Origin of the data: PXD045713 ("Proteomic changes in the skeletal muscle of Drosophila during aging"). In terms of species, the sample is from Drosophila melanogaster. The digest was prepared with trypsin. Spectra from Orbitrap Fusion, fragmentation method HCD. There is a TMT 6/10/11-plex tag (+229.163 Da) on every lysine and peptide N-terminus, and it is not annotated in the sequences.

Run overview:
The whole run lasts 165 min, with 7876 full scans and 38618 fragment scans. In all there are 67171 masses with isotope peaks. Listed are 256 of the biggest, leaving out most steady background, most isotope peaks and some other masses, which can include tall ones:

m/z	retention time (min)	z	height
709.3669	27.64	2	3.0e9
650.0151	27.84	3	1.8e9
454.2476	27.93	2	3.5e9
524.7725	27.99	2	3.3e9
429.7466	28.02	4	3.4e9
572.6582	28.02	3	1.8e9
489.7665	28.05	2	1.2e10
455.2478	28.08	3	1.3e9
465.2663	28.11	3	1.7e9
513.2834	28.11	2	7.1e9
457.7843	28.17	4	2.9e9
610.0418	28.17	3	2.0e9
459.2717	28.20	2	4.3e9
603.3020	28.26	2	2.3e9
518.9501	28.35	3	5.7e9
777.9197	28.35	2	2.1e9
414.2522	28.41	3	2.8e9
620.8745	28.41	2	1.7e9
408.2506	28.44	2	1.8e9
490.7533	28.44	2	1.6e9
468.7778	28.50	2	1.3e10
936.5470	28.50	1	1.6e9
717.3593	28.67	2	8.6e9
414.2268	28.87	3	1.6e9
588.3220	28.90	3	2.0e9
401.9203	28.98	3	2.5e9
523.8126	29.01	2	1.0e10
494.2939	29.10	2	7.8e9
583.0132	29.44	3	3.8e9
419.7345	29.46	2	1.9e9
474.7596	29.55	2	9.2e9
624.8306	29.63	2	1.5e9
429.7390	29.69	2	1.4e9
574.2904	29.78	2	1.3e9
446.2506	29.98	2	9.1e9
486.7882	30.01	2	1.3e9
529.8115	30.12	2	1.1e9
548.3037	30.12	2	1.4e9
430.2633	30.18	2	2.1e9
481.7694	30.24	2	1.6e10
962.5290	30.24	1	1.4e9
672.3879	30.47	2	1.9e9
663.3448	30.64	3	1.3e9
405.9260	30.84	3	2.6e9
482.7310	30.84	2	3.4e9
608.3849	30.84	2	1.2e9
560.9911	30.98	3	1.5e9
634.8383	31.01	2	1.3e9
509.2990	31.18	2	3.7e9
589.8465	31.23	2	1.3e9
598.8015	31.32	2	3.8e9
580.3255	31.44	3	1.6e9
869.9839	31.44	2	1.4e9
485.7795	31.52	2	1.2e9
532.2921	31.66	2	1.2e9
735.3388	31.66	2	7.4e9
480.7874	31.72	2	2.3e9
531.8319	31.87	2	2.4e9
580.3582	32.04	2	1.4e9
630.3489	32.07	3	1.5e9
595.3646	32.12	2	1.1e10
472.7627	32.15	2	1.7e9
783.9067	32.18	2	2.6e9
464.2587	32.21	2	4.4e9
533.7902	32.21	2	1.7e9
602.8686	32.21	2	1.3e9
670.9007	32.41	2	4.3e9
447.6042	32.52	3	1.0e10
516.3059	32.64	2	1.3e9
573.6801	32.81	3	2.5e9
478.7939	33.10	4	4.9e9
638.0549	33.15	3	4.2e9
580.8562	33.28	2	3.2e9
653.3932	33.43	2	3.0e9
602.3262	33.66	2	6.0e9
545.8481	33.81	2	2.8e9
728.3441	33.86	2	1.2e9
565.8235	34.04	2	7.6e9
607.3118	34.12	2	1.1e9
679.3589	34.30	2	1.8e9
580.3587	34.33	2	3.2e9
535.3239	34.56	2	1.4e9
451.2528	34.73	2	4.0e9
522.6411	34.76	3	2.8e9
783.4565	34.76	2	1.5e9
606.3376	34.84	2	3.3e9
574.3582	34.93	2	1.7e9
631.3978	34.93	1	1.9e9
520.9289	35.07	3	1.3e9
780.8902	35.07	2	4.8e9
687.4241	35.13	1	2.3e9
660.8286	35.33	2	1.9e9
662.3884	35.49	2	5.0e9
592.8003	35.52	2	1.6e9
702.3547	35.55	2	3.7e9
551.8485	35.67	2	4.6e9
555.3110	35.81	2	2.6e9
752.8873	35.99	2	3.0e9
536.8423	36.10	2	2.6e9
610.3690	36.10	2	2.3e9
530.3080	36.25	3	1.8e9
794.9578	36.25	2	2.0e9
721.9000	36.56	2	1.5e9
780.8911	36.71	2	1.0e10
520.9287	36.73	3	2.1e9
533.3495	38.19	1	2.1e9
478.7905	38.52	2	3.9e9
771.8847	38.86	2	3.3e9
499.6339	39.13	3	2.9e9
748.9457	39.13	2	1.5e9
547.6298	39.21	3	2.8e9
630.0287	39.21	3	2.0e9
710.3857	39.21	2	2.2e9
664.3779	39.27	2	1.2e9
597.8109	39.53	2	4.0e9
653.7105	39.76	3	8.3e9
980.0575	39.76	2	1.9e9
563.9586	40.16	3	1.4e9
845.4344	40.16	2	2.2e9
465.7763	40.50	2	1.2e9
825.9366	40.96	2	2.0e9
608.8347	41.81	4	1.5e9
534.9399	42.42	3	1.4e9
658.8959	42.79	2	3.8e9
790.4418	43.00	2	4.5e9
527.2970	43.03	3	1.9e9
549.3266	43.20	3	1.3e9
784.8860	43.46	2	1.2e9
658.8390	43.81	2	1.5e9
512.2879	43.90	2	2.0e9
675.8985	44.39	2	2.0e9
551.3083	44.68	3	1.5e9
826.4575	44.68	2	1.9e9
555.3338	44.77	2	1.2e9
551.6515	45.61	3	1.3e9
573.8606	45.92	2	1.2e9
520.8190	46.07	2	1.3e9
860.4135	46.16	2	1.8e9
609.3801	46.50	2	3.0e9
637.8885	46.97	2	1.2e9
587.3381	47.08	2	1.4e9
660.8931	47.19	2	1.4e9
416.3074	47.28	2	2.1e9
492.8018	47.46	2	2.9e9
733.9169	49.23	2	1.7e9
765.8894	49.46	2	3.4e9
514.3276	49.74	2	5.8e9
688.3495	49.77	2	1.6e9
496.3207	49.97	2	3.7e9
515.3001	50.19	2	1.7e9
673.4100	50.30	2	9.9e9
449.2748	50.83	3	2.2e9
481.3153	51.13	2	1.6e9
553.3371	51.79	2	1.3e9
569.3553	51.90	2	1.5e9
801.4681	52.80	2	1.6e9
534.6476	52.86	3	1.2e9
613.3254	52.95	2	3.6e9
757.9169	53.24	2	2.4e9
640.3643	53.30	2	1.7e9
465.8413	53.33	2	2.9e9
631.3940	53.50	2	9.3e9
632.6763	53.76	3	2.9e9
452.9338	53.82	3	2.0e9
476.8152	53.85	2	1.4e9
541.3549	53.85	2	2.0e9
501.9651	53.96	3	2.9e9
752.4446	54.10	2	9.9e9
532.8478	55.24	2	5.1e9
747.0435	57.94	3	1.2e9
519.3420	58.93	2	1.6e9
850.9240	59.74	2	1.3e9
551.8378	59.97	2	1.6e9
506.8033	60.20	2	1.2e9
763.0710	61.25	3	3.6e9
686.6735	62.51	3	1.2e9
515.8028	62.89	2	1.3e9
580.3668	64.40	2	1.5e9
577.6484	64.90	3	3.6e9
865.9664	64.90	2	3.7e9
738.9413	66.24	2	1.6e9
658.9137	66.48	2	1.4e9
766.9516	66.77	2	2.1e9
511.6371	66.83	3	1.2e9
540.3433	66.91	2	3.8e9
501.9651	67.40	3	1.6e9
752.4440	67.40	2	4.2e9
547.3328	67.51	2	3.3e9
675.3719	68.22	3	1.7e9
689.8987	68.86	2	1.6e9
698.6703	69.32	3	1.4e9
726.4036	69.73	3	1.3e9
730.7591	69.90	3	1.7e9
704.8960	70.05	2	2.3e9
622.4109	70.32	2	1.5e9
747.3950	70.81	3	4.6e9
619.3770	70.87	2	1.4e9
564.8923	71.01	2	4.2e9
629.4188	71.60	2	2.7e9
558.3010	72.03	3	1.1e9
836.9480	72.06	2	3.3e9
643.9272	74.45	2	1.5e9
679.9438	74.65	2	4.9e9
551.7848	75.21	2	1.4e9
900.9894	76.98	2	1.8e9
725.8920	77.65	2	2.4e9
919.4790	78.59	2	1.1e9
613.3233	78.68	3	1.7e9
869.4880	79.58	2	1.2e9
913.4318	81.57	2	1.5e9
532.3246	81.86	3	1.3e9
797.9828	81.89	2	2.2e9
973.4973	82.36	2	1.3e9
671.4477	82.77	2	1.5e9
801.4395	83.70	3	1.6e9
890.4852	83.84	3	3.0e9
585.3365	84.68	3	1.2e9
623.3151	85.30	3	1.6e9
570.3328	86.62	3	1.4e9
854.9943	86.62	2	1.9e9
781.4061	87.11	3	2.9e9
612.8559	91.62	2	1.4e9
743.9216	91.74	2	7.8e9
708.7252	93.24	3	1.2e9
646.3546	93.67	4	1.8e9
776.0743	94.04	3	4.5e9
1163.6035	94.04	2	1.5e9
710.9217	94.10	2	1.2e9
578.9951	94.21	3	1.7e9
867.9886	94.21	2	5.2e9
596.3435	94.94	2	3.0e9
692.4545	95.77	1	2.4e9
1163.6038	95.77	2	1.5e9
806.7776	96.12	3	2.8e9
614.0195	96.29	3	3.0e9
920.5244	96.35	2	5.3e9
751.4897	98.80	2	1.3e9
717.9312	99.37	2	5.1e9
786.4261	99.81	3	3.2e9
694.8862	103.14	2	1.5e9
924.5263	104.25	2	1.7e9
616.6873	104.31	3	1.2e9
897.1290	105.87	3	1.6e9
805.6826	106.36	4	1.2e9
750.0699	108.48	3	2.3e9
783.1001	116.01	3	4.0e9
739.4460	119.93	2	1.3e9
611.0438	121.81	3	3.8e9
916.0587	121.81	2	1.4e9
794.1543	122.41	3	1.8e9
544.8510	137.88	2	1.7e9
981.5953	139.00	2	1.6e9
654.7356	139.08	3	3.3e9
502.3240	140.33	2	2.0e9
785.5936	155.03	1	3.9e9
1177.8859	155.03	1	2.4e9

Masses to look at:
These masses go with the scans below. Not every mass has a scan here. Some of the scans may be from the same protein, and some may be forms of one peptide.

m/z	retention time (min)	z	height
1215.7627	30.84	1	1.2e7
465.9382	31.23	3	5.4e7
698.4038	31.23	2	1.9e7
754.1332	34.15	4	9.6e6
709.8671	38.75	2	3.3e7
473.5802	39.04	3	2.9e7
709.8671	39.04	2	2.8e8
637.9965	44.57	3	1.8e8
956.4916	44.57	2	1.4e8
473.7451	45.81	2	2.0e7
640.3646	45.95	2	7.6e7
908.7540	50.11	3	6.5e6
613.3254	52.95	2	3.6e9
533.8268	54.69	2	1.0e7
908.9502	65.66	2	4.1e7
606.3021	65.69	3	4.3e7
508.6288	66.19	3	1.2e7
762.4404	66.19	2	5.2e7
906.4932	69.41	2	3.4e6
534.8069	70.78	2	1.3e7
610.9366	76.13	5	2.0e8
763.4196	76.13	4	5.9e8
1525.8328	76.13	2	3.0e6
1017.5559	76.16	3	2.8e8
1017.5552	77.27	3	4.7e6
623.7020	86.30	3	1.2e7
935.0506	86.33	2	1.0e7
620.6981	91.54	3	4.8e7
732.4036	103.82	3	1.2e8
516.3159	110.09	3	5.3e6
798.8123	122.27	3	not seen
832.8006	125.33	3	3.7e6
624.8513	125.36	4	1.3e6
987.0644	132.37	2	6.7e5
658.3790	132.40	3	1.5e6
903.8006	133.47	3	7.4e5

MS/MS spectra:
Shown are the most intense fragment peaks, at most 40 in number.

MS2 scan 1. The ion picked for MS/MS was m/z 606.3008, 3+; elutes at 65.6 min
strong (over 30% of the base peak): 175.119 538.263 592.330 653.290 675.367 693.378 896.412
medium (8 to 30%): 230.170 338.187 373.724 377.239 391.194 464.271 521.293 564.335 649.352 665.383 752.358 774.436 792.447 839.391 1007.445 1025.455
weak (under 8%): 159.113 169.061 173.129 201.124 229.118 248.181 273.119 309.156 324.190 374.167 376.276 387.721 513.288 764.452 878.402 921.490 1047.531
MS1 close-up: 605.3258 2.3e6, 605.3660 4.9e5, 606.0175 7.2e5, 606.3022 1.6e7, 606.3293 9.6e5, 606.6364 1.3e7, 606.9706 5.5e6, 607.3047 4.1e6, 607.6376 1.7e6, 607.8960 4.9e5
Putative peptide: FSGATVEGSVDFTDR
Match confidence: 0.99
Peak assignments:
b5+: 693.378
b5-H2O+: 675.367
b4+: 592.330
y4+: 538.263
y8+: 896.412
y5+: 653.290
y1+: 175.119
b3+: 521.293
y9+: 1025.455
b6+: 792.447
a5+: 665.383
a4+: 564.335
y6+: 752.358
y7+: 839.391
y9-H2O+: 1007.445
whole tag: 230.170
b1+: 377.239
y3+: 391.194
b6-H2O+: 774.436
b2+: 464.271
b7+: 921.490
a6+: 764.452
b9-H2O+: 1047.531
y3-NH3+: 374.167
y8-H2O+: 878.402
y2-NH3+: 273.119
internal TV-CO: 173.129
internal TV: 201.124
internal VE: 229.118

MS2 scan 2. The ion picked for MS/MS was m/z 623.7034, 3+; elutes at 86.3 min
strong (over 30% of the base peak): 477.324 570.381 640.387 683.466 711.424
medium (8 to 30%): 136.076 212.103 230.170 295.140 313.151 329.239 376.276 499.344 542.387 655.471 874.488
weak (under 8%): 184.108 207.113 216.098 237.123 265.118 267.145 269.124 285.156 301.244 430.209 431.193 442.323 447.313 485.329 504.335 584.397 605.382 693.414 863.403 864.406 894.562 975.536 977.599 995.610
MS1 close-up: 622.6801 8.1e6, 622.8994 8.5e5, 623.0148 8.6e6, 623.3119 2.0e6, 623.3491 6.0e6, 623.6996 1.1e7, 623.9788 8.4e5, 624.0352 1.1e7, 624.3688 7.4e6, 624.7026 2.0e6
Putative peptide: VLGAIPNTYAYTK
Match confidence: 0.99
Peak assignments:
b5+: 683.466
b4+: 570.381
y3+: 640.387
y4+: 711.424
y2+: 477.324
y1+: 376.276
immonium Y: 136.076
internal PN: 212.103
internal PNT-H2O: 295.140
b3+: 499.344
whole tag: 230.170
internal PNT: 313.151
a5+: 655.471
a4+: 542.387
y5+: 874.488
b1+: 329.239
b2+: 442.323
b7+: 894.562
b8-H2O+: 977.599
internal TY-CO: 237.123
b8+: 995.610
y6+: 975.536
a1+: 301.244
y4-H2O+: 693.414
internal PN-CO: 184.108
internal TY: 265.118
internal NT: 216.098

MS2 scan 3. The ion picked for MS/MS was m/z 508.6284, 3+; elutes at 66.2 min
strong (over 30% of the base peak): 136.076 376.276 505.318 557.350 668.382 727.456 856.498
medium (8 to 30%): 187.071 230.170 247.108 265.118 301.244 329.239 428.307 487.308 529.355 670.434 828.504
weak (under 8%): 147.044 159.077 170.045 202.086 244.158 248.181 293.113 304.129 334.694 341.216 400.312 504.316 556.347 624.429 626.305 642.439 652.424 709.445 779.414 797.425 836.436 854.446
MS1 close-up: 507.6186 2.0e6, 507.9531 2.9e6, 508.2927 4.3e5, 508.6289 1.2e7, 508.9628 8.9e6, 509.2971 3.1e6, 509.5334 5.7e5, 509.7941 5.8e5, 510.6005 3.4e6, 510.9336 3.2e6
Putative peptide: VVELGEYEK
Match confidence: 0.99
Peak assignments:
b3+: 557.350
y2+: 505.318
y1+: 376.276
immonium Y: 136.076
b5+: 727.456
y3+: 668.382
b6+: 856.498
b2+: 428.307
b4+: 670.434
whole tag: 230.170
b1+: 329.239
y2-H2O+: 487.308
a6+: 828.504
a3+: 529.355
a1+: 301.244
internal EY-CO: 265.118
internal GE: 187.071
y5+: 854.446
a4+: 642.439
y2-H2O++: 244.158
y4+: 797.425
internal EY: 293.113
a2+: 400.312
y4-H2O+: 779.414
y5-H2O+: 836.436
y3++: 334.694
b5-H2O+: 709.445
internal GE-CO: 159.077
b4-H2O+: 652.424

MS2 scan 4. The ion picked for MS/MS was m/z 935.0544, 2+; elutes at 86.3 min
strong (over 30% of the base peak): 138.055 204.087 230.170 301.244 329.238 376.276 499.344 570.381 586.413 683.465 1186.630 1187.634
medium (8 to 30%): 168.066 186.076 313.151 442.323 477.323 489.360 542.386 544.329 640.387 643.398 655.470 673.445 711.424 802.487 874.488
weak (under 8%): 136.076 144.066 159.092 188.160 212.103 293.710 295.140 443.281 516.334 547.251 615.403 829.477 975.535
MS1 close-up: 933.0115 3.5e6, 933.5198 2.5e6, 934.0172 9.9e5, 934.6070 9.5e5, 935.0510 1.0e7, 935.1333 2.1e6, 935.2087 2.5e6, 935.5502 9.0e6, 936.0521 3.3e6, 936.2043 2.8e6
The same neutral mass as scan 2, in a different charge state and at about the same time. The peaks in common include scan 2's b4+, b5+, y1+, y2+, y3+, y4+, y5+ and y6+.
Putative peptide: VLGAIPNTYAYTK
Match confidence: 0.90
Peak assignments:
b4+: 570.381
whole tag: 230.170
b5+: 683.465
y1+: 376.276
b1+: 329.238
y8+ isotope: 1187.634
y8+: 1186.630
b3+: 499.344
a1+: 301.244
y2+: 477.323
a4+: 542.386
y3+: 640.387
b2+: 442.323
y4+: 711.424
a5+: 655.470
y5+: 874.488
internal PNT: 313.151
internal PN: 212.103
y6+: 975.535
immonium Y: 136.076
internal PNT-H2O: 295.140
internal PNTYA: 547.251

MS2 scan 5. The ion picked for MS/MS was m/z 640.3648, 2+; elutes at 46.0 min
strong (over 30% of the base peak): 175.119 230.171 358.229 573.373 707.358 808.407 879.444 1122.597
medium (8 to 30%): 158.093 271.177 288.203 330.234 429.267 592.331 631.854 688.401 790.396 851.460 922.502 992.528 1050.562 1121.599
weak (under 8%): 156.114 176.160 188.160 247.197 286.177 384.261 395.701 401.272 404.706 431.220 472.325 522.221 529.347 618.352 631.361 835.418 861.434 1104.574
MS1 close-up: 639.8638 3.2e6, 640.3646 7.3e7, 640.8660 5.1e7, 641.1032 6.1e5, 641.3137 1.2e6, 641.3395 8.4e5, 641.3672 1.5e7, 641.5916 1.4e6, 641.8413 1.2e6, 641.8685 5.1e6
Putative peptide: QAYDTAILR
Match confidence: 0.99
Peak assignments:
y5+: 573.373
y1+: 175.119
b4+: 707.358
b6+: 879.444
whole tag: 230.171
b1+: 358.229
b5+: 808.407
y8+: 922.502
b2+: 429.267
a1+: 330.234
b7+: 992.528
y2-NH3+: 271.177
b3+: 592.331
y7+: 851.460
b5-H2O+: 790.396
y1-NH3+: 158.093
y2+: 288.203
y6+: 688.401
precursor-NH3++: 631.854
b6-H2O+: 861.434
y4+: 472.325
y3-NH3+: 384.261
a2+: 401.272
internal TAI: 286.177
precursor-H2O++: 631.361

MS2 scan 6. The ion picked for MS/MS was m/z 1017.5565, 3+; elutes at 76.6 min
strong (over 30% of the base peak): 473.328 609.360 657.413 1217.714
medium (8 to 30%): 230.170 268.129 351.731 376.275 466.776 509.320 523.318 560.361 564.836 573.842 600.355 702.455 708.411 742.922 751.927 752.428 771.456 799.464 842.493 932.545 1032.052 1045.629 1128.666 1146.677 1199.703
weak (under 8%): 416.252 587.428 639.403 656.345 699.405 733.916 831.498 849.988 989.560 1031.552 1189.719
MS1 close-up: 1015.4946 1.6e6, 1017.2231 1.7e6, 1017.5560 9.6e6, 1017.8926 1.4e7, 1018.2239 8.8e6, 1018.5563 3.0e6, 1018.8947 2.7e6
Putative peptide: KDETITAPTSLTTEDFANPSPK
Match confidence: 0.99
Peak assignments:
y2+: 473.328
y4+: 657.413
b7++: 609.360
b7+: 1217.714
whole tag: 230.170
b6++: 573.842
y5+: 771.456
y1+: 376.275
y3+: 560.361
b7-H2O++: 600.355
b10-H2O++: 742.922
b6+: 1146.677
b5+: 1045.629
b6-H2O++: 564.836
b2+: 702.455
b5++: 523.318
b4++: 466.776
y6+: 842.493
b15++ isotope: 1032.052
b4+: 932.545
b10++ isotope: 752.428
b2++: 351.731
b11-H2O++: 799.464
b9++: 708.411
b7-H2O+: 1199.703
b10++: 751.927
b6-H2O+: 1128.666
b15++: 1031.552
a7+: 1189.719
y7+: 989.560
b12-H2O++: 849.988
y4-H2O+: 639.403
b3+: 831.498
b3++: 416.252
b1+: 587.428
b9-H2O++: 699.405

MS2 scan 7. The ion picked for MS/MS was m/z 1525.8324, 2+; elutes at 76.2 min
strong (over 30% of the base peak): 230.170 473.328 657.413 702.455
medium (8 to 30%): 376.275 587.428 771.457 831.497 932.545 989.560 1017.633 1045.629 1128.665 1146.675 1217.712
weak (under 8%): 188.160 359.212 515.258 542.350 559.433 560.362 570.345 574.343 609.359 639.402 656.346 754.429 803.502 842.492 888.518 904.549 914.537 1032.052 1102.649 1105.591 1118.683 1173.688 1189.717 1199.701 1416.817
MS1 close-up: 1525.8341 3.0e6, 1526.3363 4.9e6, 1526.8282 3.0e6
Same neutral mass as scan 6, in a different charge state and at about the same time. The peaks in common include that scan's b7+, y1+, y2+, y3+, y4+, y5+, y6+ and y7+.
Putative peptide: KDETITAPTSLTTEDFANPSPK
Match confidence: 0.99
Peak assignments:
y2+: 473.328
y4+: 657.413
whole tag: 230.170
b2+: 702.455
b7+: 1217.712
b6+: 1146.675
b5+: 1045.629
b4+: 932.545
y5+: 771.457
b1+: 587.428
b3+: 831.497
b6-H2O+: 1128.665
a5+: 1017.633
y7+: 989.560
y1+: 376.275
y3+: 560.362
a7+: 1189.717
y4-H2O+: 639.402
b7-H2O+: 1199.701
a4+: 904.549
a6+: 1118.683
a3+: 803.502
a1+: 559.433
y6+: 842.492
y5-NH3+: 754.429
y3-H2O+: 542.350
b4-H2O+: 914.537

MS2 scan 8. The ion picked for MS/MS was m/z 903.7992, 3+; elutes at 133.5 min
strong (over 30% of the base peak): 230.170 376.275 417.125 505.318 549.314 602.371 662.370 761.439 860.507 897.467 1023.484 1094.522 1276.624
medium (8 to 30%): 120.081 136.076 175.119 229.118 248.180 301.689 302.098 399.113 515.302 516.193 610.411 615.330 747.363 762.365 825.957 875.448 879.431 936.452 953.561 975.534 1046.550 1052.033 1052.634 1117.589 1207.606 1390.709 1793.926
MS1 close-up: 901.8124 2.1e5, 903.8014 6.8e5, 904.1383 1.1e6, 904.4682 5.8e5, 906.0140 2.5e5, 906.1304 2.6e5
Putative peptide: GLDFVVDGEDLLLASGSQDNFIR
Match confidence: 0.99
Peak assignments:
b6+: 860.507
whole tag: 230.170
b5+: 761.439
internal DGED: 417.125
b10+: 1276.624
b4+: 662.370
y9+: 1023.484
y10+: 1094.522
y4+: 549.314
y8+: 936.452
y1+: 175.119
b3+: 515.302
y11+: 1207.606
immonium F: 120.081
b7+: 975.534
internal LD: 229.118
y7+: 879.431
internal DGE: 302.098

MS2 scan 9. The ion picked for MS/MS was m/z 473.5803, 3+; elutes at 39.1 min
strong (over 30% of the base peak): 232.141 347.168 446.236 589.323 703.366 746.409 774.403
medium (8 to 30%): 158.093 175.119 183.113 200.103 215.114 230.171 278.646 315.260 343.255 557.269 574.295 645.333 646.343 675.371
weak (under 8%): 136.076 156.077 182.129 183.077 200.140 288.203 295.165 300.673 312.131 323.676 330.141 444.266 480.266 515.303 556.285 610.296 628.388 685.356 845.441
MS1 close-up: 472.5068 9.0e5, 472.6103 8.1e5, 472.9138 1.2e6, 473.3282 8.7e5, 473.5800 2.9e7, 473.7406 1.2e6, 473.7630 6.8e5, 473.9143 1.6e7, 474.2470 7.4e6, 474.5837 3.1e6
Putative peptide: LMDGGAAQVDGR
Match confidence: 0.99
Peak assignments:
b5+: 703.366
y2+: 232.141
b6+: 774.403
b3+: 589.323
y4+: 446.236
a6+: 746.409
y3+: 347.168
b4+: 646.343
y5+: 574.295
y5-NH3+: 557.269
b1+: 343.255
y6+: 645.333
whole tag: 230.171
a5+: 675.371
internal AQ: 200.103
y1-NH3+: 158.093
y1+: 175.119
y5-H2O++: 278.646
a1+: 315.260
y2-NH3+: 215.114
y3-NH3+: 330.141
y5-H2O+: 556.285
b7+: 845.441
b5-H2O+: 685.356

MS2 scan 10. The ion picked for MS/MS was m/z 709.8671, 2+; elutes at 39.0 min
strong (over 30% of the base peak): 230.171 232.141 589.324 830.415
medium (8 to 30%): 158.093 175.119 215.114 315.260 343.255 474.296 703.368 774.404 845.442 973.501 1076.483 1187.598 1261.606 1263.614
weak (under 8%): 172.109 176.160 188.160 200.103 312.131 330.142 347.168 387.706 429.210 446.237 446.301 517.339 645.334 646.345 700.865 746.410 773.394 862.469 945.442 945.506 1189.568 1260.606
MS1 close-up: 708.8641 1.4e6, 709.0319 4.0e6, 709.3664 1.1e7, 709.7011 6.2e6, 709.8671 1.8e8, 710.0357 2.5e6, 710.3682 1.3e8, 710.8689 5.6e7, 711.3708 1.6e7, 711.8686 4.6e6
The same neutral mass as scan 9, in a different charge state and at about the same time. The peaks in common include scan 9's b5+, b6+, b7+, y1+, y2+, y3+, y4+ and y6+.
Putative peptide: LMDGGAAQVDGR
Match confidence: 0.99
Peak assignments:
y2+: 232.141
whole tag: 230.171
y9+: 830.415
b3+: 589.324
b1+: 343.255
b6+: 774.404
a1+: 315.260
b7+: 845.442
b5+: 703.368
y11+: 1076.483
b8+: 973.501
y1+: 175.119
b2+: 474.296
b10+: 1187.598
y1-NH3+: 158.093
y2-NH3+: 215.114
y10+: 945.442
a6+: 746.410
y3-NH3+: 330.142
y3+: 347.168
internal AQ: 200.103
b4+: 646.345
y6+: 645.334
y8+: 773.394
a8+: 945.506
precursor-H2O++: 700.865
a2+: 446.301
y4+: 446.237
internal AQ-CO: 172.109
y4-NH3+: 429.210

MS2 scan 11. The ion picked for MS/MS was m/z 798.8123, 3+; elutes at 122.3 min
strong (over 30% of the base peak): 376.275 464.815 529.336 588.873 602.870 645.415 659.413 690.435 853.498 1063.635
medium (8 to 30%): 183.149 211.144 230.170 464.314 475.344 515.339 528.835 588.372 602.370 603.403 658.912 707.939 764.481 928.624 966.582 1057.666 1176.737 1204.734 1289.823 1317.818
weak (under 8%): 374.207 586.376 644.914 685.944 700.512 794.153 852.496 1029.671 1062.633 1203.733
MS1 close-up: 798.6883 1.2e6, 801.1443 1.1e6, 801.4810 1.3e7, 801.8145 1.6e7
Putative peptide: IKDIFQNVLFDQVK
Match confidence: 0.80
Alternative assignments: other [0.20]
Peak assignments:
b4++: 464.815
y1+: 376.275
y2+: 475.344
whole tag: 230.170
y3+: 603.403
b4+: 928.624
y3-NH3+: 586.376
b2+: 700.512

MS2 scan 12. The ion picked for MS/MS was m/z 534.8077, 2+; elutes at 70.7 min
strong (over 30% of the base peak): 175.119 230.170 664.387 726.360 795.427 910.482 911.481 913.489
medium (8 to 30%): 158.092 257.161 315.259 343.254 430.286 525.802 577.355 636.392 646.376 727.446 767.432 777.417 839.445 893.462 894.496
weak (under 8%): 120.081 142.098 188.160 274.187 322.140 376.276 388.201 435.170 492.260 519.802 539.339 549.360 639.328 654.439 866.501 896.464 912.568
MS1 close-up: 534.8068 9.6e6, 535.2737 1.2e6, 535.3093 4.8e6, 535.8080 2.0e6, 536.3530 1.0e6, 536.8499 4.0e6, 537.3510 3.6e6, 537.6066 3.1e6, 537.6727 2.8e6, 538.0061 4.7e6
Putative peptide: LSFSMVR
Match confidence: 0.99
Peak assignments:
b4+: 664.387
y1+: 175.119
whole tag: 230.170
b5+: 795.427
y6+: 726.360
b1+: 343.254
b3+: 577.355
a1+: 315.259
a5+: 767.432
b4-H2O+: 646.376
y2-NH3+: 257.161
b2+: 430.286
b5-H2O+: 777.417
y1-NH3+: 158.092
precursor-H2O++: 525.802
b6+: 894.496
a4+: 636.392
y5+: 639.328
y4+: 492.260
a3+: 549.360
internal SFS: 322.140
y2+: 274.187
immonium F: 120.081
y3-NH3+: 388.201
a6+: 866.501

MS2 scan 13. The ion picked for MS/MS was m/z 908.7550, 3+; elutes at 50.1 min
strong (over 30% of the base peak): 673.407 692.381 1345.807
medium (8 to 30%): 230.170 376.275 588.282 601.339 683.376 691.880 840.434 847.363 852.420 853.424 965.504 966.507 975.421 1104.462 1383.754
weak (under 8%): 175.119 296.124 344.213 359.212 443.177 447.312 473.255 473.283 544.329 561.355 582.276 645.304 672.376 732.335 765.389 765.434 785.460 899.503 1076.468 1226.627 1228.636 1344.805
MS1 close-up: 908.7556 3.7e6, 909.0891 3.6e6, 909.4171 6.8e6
Putative peptide: NEDGSDQEPSEENVLSYEAVQR
Match confidence: 0.99
Peak assignments:
whole tag: 230.170
b8+: 1104.462
y8+ isotope: 966.507
b6+: 847.363
y8+: 965.504
y7+ isotope: 853.424
y7+: 852.420
b3+: 588.282
b7+: 975.421
y1+: 175.119
y4+: 473.283
a8+: 1076.468
b5+: 732.335
b4+: 645.304
internal EPSE: 443.177
b2+: 473.255
y6+: 765.389
b1+: 344.213

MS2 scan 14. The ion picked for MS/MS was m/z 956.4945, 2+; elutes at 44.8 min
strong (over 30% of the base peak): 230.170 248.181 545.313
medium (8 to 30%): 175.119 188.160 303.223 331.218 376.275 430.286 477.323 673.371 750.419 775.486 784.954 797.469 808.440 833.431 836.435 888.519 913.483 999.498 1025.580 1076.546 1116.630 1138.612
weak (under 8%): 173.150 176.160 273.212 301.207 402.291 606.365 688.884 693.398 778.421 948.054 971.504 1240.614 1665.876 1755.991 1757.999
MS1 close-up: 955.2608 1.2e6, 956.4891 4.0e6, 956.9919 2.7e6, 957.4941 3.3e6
Putative peptide: TVDQYYYGSETK
Match confidence: 0.99
Peak assignments:
whole tag: 230.170
b3+: 545.313
y1+: 376.275
b1+: 331.218
b4+: 673.371
b5+: 836.435
y5+: 750.419
y2+: 477.323
y6+: 913.483
y7+: 1076.546
b6+: 999.498
b2+: 430.286
a5+: 808.440
a1+: 303.223
y3+: 606.365
a6+: 971.504
a2+: 402.291
y4+: 693.398

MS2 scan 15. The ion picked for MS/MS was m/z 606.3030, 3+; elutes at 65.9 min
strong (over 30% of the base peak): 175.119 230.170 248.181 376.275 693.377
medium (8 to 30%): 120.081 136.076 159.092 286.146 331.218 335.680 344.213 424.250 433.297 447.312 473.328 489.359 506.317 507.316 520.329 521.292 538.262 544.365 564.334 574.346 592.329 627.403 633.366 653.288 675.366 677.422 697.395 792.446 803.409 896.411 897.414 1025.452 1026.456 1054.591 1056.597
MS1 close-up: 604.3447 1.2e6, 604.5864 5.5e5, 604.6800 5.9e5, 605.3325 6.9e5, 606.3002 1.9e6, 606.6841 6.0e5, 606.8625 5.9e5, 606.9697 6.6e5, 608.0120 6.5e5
Same precursor as scan 1 and at about the same time. Shared peaks include scan 1's b4+, b5+, b6+, y1+, y4+, y5+, y8+ and y9+.
Putative peptide: FSGATVEGSVDFTDR
Match confidence: 0.99
Peak assignments:
whole tag: 230.170
b5+: 693.377
y1+: 175.119
b4+: 592.329
b5-H2O+: 675.366
y4+: 538.262
y5+: 653.288
y8+ isotope: 897.414
y8+: 896.411
b3+: 521.292
y9+ isotope: 1026.456
immonium F: 120.081
y9+: 1025.452
a4+: 564.334
b6+: 792.446

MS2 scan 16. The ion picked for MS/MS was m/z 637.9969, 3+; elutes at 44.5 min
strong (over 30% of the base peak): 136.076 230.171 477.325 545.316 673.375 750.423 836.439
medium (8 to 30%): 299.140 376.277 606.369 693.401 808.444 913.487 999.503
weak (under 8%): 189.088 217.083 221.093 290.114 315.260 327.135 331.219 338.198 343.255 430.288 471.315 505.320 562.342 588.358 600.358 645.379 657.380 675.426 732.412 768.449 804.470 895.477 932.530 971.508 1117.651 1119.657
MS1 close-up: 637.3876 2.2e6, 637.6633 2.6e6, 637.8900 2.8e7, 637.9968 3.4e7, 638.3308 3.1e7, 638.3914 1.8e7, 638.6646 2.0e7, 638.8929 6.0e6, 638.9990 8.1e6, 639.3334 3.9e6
The same neutral mass as scan 14, at another charge and at about the same time. Shared peaks include that scan's b5+, b6+, y1+, y2+, y3+, y4+, y5+ and y6+.
Putative peptide: TVDQYYYGSETK
Match confidence: 0.99
Peak assignments:
immonium Y: 136.076
b4+: 673.375
b5+: 836.439
y2+: 477.325
b3+: 545.316
y5+: 750.423
whole tag: 230.171
y1+: 376.277
a5+: 808.444
y6+: 913.487
y4+: 693.401
b6+: 999.503
y3+: 606.369
internal YY-CO: 299.140
a4+: 645.379
b2+: 430.288
y5-H2O+: 732.412
b1+: 331.219
a6+: 971.508
internal YG: 221.093
y3-H2O+: 588.358
y6-H2O+: 895.477
y4-H2O++: 338.198
internal SE: 217.083
internal SE-CO: 189.088
internal YY: 327.135
Probably mixed in: IQEGLEK, 2+, precursor 637.89. Ions: b2+ 471.315, y2+ 505.320, b3+ 600.358, b4+ 657.380, y4+ 675.426, y5+ 804.470, y6+ 932.530

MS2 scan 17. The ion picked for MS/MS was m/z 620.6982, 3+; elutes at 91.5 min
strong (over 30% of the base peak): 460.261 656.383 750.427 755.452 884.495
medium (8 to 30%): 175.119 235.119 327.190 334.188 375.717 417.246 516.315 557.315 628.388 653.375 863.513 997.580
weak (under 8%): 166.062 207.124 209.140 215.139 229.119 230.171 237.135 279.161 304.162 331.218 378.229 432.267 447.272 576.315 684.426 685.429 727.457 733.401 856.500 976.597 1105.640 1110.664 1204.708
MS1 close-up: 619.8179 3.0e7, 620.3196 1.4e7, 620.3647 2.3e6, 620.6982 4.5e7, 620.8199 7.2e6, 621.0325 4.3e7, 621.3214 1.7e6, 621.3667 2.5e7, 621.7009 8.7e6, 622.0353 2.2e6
Putative peptide: TEPVVEILPHVIER
Match confidence: 0.99
Peak assignments:
y6+: 750.427
b6+: 884.495
b4+: 656.383
b2+: 460.261
b5+: 755.452
internal PH: 235.119
y4+: 516.315
y5++: 327.190
y6++: 375.717
y5+: 653.375
y7+: 863.513
b3+: 557.315
b7+: 997.580
a4+: 628.388
y1+: 175.119
y3+: 417.246
internal PHV: 334.188
internal VE: 229.119
a6+: 856.500
y8+: 976.597
y9+: 1105.640
y6-NH3+: 733.401
a5+: 727.457
internal LPHV: 447.272
internal HV: 237.135
internal PH-CO: 207.124
b1+: 331.218
internal PHVIE: 576.315
whole tag: 230.171
internal HV-CO: 209.140
y10+: 1204.708
b8+: 1110.664
y2+: 304.162

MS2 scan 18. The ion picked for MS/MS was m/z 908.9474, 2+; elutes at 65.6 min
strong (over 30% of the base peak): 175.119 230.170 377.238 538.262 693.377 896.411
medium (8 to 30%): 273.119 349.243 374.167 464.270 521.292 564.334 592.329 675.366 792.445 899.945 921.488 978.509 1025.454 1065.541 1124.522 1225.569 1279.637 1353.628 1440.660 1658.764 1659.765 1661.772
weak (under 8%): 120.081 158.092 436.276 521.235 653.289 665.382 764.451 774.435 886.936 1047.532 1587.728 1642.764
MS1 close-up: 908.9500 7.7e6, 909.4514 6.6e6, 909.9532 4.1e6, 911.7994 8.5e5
Same neutral mass as scan 1, at another charge and at about the same time. Recurring here: scan 1's b5+, b6+, b7+, y1+, y4+, y5+, y8+ and y9+.
Putative peptide: FSGATVEGSVDFTDR
Match confidence: 0.99
Peak assignments:
y4+: 538.262
whole tag: 230.170
y1+: 175.119
b5+: 693.377
y8+: 896.411
b1+: 377.238
b11+: 1279.637
b4+: 592.329
b6+: 792.445
a1+: 349.243
b7+: 921.488
y14+: 1440.660
b2+: 464.270
b3+: 521.292
b9+: 1065.541
a4+: 564.334
y13+: 1353.628
y9+: 1025.454
y11+: 1225.569
b8+: 978.509
precursor-H2O++: 899.945
y10+: 1124.522
b5-H2O+: 675.366
y2-NH3+: 273.119
y3-NH3+: 374.167
b9-H2O+: 1047.532
y5+: 653.289
immonium F: 120.081
a5+: 665.382
a2+: 436.276
y1-NH3+: 158.092
a6+: 764.451
b6-H2O+: 774.435
y4-NH3+: 521.235

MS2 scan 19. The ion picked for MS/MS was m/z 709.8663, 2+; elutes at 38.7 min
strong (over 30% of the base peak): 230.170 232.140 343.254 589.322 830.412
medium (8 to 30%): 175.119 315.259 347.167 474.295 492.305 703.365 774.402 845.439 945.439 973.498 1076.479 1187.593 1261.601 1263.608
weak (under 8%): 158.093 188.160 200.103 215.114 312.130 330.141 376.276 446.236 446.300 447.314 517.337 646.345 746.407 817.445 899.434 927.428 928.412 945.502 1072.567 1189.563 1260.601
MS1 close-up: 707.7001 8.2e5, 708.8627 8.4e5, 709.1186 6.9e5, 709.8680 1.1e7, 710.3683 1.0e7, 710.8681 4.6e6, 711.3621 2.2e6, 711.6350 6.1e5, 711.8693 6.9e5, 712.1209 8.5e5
Same neutral mass as scan 9, at another charge and at about the same time. Shared peaks include that scan's b4+, b5+, b6+, b7+, y1+, y2+, y3+ and y4+.
Putative peptide: LMDGGAAQVDGR
Match confidence: 0.99
Peak assignments:
y2+: 232.140
y9+: 830.412
b3+: 589.322
whole tag: 230.170
b1+: 343.254
b6+: 774.402
a1+: 315.259
y10+: 945.439
b7+: 845.439
b8+: 973.498
b2+: 474.295
y11+: 1076.479
b10+: 1187.593
y1+: 175.119
b5+: 703.365
y3+: 347.167
y1-NH3+: 158.093
y2-NH3+: 215.114
a6+: 746.407
y3-NH3+: 330.141
a2+: 446.300
a8+: 945.502
internal AQ: 200.103
b4+: 646.345
b9+: 1072.567
y10-NH3+: 928.412
a7+: 817.445
y4+: 446.236
y10-H2O+: 927.428

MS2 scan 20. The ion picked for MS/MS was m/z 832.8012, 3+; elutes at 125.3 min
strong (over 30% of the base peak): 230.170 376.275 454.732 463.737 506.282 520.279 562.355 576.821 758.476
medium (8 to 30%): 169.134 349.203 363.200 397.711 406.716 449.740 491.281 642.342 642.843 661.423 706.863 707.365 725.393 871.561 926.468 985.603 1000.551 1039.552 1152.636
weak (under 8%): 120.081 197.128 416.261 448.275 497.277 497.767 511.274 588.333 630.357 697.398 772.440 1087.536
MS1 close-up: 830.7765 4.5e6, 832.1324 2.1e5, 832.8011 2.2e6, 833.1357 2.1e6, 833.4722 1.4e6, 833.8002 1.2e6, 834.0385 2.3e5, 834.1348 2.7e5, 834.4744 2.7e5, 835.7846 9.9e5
Putative peptide: FGGPHSNILMEVNLPVWK
Match confidence: 0.99
Peak assignments:
y4+: 758.476
b7++: 463.737
b8++: 520.279
y2+: 562.355
y1+: 376.275
b7-H2O++: 454.732
b9++: 576.821
whole tag: 230.170
b5++: 363.200
b11++ isotope: 707.365
b6++: 406.716
b11++: 706.863
b3+: 491.281
y3+: 661.423
b5+: 725.393
internal PV-CO: 169.134
b7+: 926.468
b10++ isotope: 642.843
b10++: 642.342
b6-H2O++: 397.711
y5+: 871.561
b8+: 1039.552
y6+: 985.603
b9+: 1152.636
a5+: 697.398
internal PV: 197.128
b4+: 588.333
b8-H2O++: 511.274
immonium F: 120.081

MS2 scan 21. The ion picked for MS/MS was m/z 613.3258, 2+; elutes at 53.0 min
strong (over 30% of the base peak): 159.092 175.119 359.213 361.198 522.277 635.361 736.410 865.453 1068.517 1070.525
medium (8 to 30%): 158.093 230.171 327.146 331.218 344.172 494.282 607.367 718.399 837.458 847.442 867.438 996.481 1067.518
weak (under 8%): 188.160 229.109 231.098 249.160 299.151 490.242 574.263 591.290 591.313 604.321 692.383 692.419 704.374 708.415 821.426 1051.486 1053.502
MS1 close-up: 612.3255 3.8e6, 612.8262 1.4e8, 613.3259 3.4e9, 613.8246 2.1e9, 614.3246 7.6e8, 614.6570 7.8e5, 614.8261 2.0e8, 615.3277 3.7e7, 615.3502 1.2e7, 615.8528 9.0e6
Putative peptide: EYITEWR
Match confidence: 0.99
Peak assignments:
y2+: 361.198
b5+: 865.453
b2+: 522.277
y1+: 175.119
b3+: 635.361
immonium W: 159.092
b1+: 359.213
b4+: 736.410
whole tag: 230.171
y2-NH3+: 344.172
y6+: 867.438
a5+: 837.458
b4-H2O+: 718.399
a1+: 331.218
y1-NH3+: 158.093
b5-H2O+: 847.442
a3+: 607.367
a2+: 494.282
y5+: 704.374
y4+: 591.290
y4-NH3+: 574.263
precursor-H2O++: 604.321
a4+: 708.415
y3+: 490.242
internal TE: 231.098

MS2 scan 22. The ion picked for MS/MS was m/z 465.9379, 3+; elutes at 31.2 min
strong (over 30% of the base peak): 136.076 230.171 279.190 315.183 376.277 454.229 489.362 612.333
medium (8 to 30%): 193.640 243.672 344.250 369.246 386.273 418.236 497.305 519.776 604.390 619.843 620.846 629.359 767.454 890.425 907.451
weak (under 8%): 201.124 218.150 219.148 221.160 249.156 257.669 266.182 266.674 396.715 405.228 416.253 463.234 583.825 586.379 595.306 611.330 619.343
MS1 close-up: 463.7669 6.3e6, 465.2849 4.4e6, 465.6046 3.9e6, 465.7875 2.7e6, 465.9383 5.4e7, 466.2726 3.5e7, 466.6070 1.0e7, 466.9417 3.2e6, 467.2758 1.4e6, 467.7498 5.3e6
Putative peptide: RQDYDLK
Match confidence: 0.99
Peak assignments:
b3++: 315.183
b5++: 454.229
y2+: 489.362
y1+: 376.277
b3-NH3+: 612.333
immonium Y: 136.076
whole tag: 230.171
y3+: 604.390
y4+: 767.454
b5-NH3+: 890.425
b5+: 907.451
b2-NH3+: 497.305
b1+: 386.273
b1++: 193.640
b3+: 629.359
b2++: 257.669
b2-NH3++: 249.156
b4++: 396.715
y3-H2O+: 586.379

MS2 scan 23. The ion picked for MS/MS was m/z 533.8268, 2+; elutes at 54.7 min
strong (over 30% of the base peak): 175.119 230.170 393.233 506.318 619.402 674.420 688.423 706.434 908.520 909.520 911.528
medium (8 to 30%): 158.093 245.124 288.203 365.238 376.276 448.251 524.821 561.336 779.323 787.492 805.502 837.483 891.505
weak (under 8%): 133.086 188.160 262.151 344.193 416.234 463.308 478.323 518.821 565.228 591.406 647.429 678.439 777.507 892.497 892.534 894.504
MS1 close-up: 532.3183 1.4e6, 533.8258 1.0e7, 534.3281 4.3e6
Putative peptide: YLLSVSR
Match confidence: 0.99
Peak assignments:
b4+: 706.434
whole tag: 230.170
y1+: 175.119
b2+: 506.318
b3+: 619.402
b1+: 393.233
b4-H2O+: 688.423
y6+: 674.420
y2-NH3+: 245.124
precursor-H2O++: 524.821
y1-NH3+: 158.093
y5+: 561.336
a1+: 365.238
b5+: 805.502
b5-H2O+: 787.492
y4+: 448.251
b6+: 892.534
a5+: 777.507
y2+: 262.151
a2+: 478.323
a4+: 678.439
y3-NH3+: 344.193
a3+: 591.406

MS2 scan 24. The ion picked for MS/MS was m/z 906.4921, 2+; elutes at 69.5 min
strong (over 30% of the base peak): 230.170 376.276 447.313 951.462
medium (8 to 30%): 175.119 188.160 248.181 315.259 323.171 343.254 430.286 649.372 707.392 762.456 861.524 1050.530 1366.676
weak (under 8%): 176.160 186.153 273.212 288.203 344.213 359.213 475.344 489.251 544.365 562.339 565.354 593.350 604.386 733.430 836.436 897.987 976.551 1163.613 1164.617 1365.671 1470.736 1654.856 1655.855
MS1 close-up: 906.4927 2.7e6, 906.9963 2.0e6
Putative peptide: LSYNEDVLSDAK
Match confidence: 0.99
Peak assignments:
whole tag: 230.170
y2+: 447.313
y1+: 376.276
b6+: 951.462
b1+: 343.254
a1+: 315.259
b2+: 430.286
y4+: 649.372
y5+: 762.456
b10+ isotope: 1366.676
y6+: 861.524
b4+: 707.392
b7+: 1050.530
b10+: 1365.671
b3+: 593.350
b8+ isotope: 1164.617
b5+: 836.436
b8+: 1163.613
y3+: 562.339
y7+: 976.551
a3+: 565.354
precursor-NH3++: 897.987

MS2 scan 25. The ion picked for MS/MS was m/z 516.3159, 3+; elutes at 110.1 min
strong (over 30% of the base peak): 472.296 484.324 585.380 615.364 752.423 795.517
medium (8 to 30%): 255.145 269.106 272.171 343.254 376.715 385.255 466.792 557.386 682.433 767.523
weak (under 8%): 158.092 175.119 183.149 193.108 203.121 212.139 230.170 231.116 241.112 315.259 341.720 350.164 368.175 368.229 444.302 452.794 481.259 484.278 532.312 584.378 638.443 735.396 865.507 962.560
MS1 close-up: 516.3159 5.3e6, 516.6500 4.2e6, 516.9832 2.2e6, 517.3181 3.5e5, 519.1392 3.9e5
Putative peptide: LELPIHMVLPR
Match confidence: 0.99
Peak assignments:
b3+: 585.380
y5+: 615.364
b2+: 472.296
b5+: 795.517
y4+: 484.324
y6+: 752.423
b4+: 682.433
y2-NH3+: 255.145
y6++: 376.715
a5+: 767.523
y2+: 272.171
a3+: 557.386
b6++: 466.792
internal HM: 269.106
y3+: 385.255
b1+: 343.254
y7+: 865.507
y8+: 962.560
y1+: 175.119
whole tag: 230.170
a2+: 444.302
internal IHMV: 481.259
internal HMV: 368.175
a1+: 315.259
y3-NH3+: 368.229
internal MV: 231.116
b7++: 532.312
internal HM-CO: 241.112
internal MV-CO: 203.121
y6-NH3+: 735.396
y1-NH3+: 158.092

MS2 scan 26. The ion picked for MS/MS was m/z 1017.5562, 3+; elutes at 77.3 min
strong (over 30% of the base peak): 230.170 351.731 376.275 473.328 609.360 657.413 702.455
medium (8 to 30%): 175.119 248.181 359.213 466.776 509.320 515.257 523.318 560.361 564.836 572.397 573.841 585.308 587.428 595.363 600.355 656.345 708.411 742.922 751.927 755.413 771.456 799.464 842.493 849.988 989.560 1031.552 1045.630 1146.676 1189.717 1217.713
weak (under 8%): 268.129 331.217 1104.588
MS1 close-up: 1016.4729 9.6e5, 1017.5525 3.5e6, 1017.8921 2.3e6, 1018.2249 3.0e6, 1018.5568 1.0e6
Same precursor as scan 6. The peaks in common include that scan's b15++, y1+, y2+, y3+, y4+, y5+, y6+ and y7+.
Putative peptide: KDETITAPTSLTTEDFANPSPK
Match confidence: 0.99
Peak assignments:
y2+: 473.328
y4+: 657.413
whole tag: 230.170
y1+: 376.275
b2+: 702.455
b2++: 351.731
b7++: 609.360
b7+: 1217.713
b6++: 573.841
y5+: 771.456
b10-H2O++: 742.922
b1+: 587.428
y3+: 560.361
y6+: 842.493
b9++: 708.411
b6+: 1146.676
b10++: 751.927
b7-H2O++: 600.355
b15++: 1031.552
b6-H2O++: 564.836
b5+: 1045.630
b5++: 523.318
b12-H2O++: 849.988
y7+: 989.560
b4++: 466.776
a7+: 1189.717
b11-H2O++: 799.464
y8+: 1104.588

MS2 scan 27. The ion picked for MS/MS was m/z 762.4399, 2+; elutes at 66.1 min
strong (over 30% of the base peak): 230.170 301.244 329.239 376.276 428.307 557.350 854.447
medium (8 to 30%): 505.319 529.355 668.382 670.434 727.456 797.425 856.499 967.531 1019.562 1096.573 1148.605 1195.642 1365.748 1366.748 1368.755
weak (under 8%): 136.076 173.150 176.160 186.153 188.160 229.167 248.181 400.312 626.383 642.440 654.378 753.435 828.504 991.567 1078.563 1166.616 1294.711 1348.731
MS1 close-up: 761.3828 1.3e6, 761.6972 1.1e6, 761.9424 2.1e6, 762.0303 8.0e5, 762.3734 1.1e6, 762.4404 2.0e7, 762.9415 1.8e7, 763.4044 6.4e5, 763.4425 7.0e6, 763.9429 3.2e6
Same neutral mass as scan 3, at another charge and at about the same time. The peaks in common include scan 3's b4+, b5+, b6+, y1+, y2+, y3+, y4+ and y5+.
Putative peptide: VVELGEYEK
Match confidence: 0.99
Peak assignments:
whole tag: 230.170
b1+: 329.239
b3+: 557.350
y5+: 854.447
y1+: 376.276
a1+: 301.244
b2+: 428.307
y8+: 1195.642
y3+: 668.382
y6+: 967.531
b6+: 856.499
b4+: 670.434
y7+: 1096.573
y2+: 505.319
b5+: 727.456
a3+: 529.355
b8+: 1148.605
b7+: 1019.562
y4+: 797.425
a6+: 828.504
a2+: 400.312
a4+: 642.440
precursor-H2O++: 753.435
y7-H2O+: 1078.563
a7+: 991.567
immonium Y: 136.076

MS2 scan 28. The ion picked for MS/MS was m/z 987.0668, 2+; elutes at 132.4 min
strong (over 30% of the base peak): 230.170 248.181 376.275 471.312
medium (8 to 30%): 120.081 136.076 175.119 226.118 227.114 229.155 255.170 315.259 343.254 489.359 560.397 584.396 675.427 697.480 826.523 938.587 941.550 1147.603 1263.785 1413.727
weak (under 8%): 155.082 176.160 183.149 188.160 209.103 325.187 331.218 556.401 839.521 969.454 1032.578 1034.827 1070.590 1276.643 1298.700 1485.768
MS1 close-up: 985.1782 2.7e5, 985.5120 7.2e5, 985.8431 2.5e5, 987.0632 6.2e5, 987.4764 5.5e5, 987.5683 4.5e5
Putative peptide: LQLIEDELDDAIK
Match confidence: 0.99
Peak assignments:
whole tag: 230.170
y1+: 376.275
b2+: 471.312
b3+: 584.396
y3+: 560.397
b1+: 343.254
b4+: 697.480
a1+: 315.259
b6+: 941.550
y2+: 489.359
b5+: 826.523
y4+: 675.427
b10+: 1413.727
y8+: 1147.603
y9+: 1276.643
b9+: 1298.700
y7+: 1032.578
a3+: 556.401
b7+: 1070.590

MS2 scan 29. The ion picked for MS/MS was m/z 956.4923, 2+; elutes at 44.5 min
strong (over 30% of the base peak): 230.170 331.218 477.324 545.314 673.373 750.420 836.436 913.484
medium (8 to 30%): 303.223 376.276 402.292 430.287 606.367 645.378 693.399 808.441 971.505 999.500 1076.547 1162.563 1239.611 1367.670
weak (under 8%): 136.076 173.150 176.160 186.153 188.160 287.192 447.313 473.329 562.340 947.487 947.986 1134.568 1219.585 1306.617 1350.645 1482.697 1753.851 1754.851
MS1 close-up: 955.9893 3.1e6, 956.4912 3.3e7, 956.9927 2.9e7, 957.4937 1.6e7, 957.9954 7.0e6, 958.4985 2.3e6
Same neutral mass as scan 16, in a different charge state and at about the same time. Recurring here: scan 16's b5+, b6+, y1+, y2+, y3+, y4+, y5+ and y6+.
Putative peptide: TVDQYYYGSETK
Match confidence: 0.99
Peak assignments:
b3+: 545.314
whole tag: 230.170
b4+: 673.373
y5+: 750.420
b5+: 836.436
b1+: 331.218
y6+: 913.484
y2+: 477.324
b6+: 999.500
y1+: 376.276
y7+: 1076.547
a5+: 808.441
b2+: 430.287
a1+: 303.223
y4+: 693.399
y8+: 1239.611
a6+: 971.505
a4+: 645.378
y3+: 606.367
b7+: 1162.563
a2+: 402.292
y9+: 1367.670
precursor-NH3++: 947.986
y9-NH3+: 1350.645
b8+: 1219.585
y10+: 1482.697
a7+: 1134.568
immonium Y: 136.076
precursor-H2O++: 947.487
b9+: 1306.617

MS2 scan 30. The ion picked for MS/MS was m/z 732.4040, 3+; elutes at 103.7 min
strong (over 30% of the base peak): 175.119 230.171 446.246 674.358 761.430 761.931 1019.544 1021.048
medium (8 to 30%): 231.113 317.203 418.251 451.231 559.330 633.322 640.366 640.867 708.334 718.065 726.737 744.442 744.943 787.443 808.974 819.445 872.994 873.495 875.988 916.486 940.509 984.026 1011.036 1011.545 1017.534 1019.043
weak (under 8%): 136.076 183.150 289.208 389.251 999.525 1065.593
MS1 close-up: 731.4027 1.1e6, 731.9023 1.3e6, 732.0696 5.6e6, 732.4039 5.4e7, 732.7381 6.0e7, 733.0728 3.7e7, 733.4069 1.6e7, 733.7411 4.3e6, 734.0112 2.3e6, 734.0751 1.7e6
Putative peptide: SEIDLETIKQEFER
Match confidence: 0.99
Peak assignments:
b4+: 674.358
whole tag: 230.171
y1+: 175.119
y10++ isotope: 761.931
b2+: 446.246
y10++: 761.430
y3+: 451.231
b5+: 787.443
b6+: 916.486
precursor-NH3+++: 726.737
b11++ isotope: 873.495
y8++ isotope: 640.867
b9++ isotope: 744.943
y8++: 640.366
b3+: 559.330
b1+: 317.203
b9++: 744.442
y5+: 708.334
a2+: 418.251
b11++: 872.994
b7+: 1017.534
b7-H2O+: 999.525
a1+: 289.208
y6+: 1065.593

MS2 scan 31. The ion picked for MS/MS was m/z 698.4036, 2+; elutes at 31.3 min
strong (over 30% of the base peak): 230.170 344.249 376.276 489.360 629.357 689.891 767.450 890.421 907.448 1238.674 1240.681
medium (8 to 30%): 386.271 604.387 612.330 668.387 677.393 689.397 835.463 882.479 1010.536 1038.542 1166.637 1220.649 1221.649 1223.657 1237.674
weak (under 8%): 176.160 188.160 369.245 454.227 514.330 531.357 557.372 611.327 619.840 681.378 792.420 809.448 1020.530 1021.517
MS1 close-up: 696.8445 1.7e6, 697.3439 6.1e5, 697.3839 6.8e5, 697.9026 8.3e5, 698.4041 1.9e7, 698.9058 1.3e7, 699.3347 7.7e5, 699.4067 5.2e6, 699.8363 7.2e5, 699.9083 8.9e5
The same neutral mass as scan 22, at another charge and at about the same time. Shared peaks include scan 22's b1+, b3+, b5+, b5++, y1+, y2+, y3+ and y4+.
Putative peptide: RQDYDLK
Match confidence: 0.99
Peak assignments:
precursor-NH3++: 689.891
b5+: 907.448
y2+: 489.360
whole tag: 230.170
b3+: 629.357
y4+: 767.450
b5-NH3+: 890.421
y1+: 376.276
b3-NH3+: 612.330
b1+: 386.271
y6+: 1010.536
precursor-H2O++: 689.397
y3+: 604.387
y5+: 882.479
b6+: 1020.530
b5++: 454.227
b2+: 514.330
b4+: 792.420

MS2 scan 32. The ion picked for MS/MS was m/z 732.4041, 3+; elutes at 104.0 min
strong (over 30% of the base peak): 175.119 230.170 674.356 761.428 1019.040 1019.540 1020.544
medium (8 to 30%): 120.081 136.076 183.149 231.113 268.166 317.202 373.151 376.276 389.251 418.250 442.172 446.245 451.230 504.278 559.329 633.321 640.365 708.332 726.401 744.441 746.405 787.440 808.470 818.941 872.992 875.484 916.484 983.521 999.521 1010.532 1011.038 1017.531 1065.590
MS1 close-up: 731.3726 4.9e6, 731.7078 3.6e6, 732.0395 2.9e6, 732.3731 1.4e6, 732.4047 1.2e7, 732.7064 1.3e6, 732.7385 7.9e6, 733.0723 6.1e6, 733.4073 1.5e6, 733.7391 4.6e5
The same precursor as scan 30 and at about the same time. The peaks in common include scan 30's b9++, b11++, y1+, y3+, y5+, y6+, y8++ and y10++.
Putative peptide: SEIDLETIKQEFER
Match confidence: 0.99
Peak assignments:
b4+: 674.356
whole tag: 230.170
y10++: 761.428
y1+: 175.119
b2+: 446.245
b6+: 916.484
b11++: 872.992
b5+: 787.440
y3+: 451.230
y8++: 640.365
b13++: 1011.038
b9++: 744.441
b3+: 559.329
b7+: 1017.531
immonium F: 120.081
y5+: 708.332
precursor-H2O+++: 726.401
b1+: 317.202
y6+: 1065.590
b10++: 808.470
y12++: 875.484
a2+: 418.250
y11++: 818.941
b7-H2O+: 999.521

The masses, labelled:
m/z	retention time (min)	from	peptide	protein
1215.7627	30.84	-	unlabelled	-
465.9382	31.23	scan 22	RQDYDLK	up
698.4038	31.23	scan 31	RQDYDLK	up
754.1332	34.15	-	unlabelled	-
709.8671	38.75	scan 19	LMDGGAAQVDGR	dlg1
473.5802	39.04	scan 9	LMDGGAAQVDGR	dlg1
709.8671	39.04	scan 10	LMDGGAAQVDGR	dlg1
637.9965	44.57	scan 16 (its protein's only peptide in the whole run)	TVDQYYYGSETK	LManII (rests on one peptide)
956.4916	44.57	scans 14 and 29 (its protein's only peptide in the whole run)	TVDQYYYGSETK	LManII (rests on one peptide)
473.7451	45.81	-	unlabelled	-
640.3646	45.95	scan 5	QAYDTAILR	Oadh
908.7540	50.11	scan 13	NEDGSDQEPSEENVLSYEAVQR	dlg1
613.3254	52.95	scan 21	EYITEWR	up
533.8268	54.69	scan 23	YLLSVSR	Elp2
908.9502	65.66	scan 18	FSGATVEGSVDFTDR	DCTN2-p50
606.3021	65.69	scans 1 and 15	FSGATVEGSVDFTDR	DCTN2-p50
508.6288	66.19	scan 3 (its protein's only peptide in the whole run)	VVELGEYEK	CHKov2 (rests on one peptide)
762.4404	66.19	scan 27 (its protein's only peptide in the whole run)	VVELGEYEK	CHKov2 (rests on one peptide)
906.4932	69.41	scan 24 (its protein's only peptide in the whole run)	LSYNEDVLSDAK	detr (rests on one peptide)
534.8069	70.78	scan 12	LSFSMVR	Oadh
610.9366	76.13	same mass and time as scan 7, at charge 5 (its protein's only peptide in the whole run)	KDETITAPTSLTTEDFANPSPK	NP15.6 (rests on one peptide)
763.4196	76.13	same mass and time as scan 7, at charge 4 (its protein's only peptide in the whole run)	KDETITAPTSLTTEDFANPSPK	NP15.6 (rests on one peptide)
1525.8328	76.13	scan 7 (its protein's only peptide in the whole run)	KDETITAPTSLTTEDFANPSPK	NP15.6 (rests on one peptide)
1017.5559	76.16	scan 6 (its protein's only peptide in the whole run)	KDETITAPTSLTTEDFANPSPK	NP15.6 (rests on one peptide)
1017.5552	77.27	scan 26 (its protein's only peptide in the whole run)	KDETITAPTSLTTEDFANPSPK	NP15.6 (rests on one peptide)
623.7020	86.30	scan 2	VLGAIPNTYAYTK	Fatty acyl-CoA reductase (Q7K3T3)
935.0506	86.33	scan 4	VLGAIPNTYAYTK	Fatty acyl-CoA reductase (Q7K3T3)
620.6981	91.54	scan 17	TEPVVEILPHVIER	DCTN2-p50
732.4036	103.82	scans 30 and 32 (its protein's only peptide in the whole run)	SEIDLETIKQEFER	AnxB10 (rests on one peptide)
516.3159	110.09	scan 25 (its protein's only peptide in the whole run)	LELPIHMVLPR	DSCR3 (rests on one peptide)
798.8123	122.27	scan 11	IKDIFQNVLFDQVK (uncertain)	Fatty acyl-CoA reductase (Q7K3T3), if the peptide is right
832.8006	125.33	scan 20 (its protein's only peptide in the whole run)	FGGPHSNILMEVNLPVWK	Phenoloxidase-activating factor 2 (Q9VW19) (rests on one peptide)
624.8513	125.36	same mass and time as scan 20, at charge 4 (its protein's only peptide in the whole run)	FGGPHSNILMEVNLPVWK	Phenoloxidase-activating factor 2 (Q9VW19) (rests on one peptide)
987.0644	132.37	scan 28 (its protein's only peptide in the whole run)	LQLIEDELDDAIK	egg (rests on one peptide)
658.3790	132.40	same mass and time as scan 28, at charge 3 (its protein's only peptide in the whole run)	LQLIEDELDDAIK	egg (rests on one peptide)
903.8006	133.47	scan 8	GLDFVVDGEDLLLASGSQDNFIR	Elp2

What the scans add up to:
- Scans 1, 15, 17 and 18: 2 peptides of Dynactin subunit 2 (DCTN2-p50, Q7K2D2). These scans cover residues 57-71 and 296-309 of its 380 residues.
- Scans 5 and 12: 2 peptides of Probable 2-oxoadipate dehydrogenase complex component E1 homolog (Oadh, Q9VA02). These scans cover residues 280-286 and 825-833 of its 919 residues.
- Scans 8 and 23: 2 peptides of Elongator complex protein 2 (Elp2, Q7K4B3). These scans cover residues 210-232 and 620-626 of its 794 residues.
- Scans 9, 10, 13 and 19: 2 peptides of Discs large 1, isoform T (dlg1, M9PJI4). These scans cover residues 196-207 and 726-747 of its 943 residues.
- Scans 21, 22 and 31: 2 peptides of Troponin T, skeletal muscle (up, P19351). These scans cover residues 55-61 and 224-230 of its 397 residues.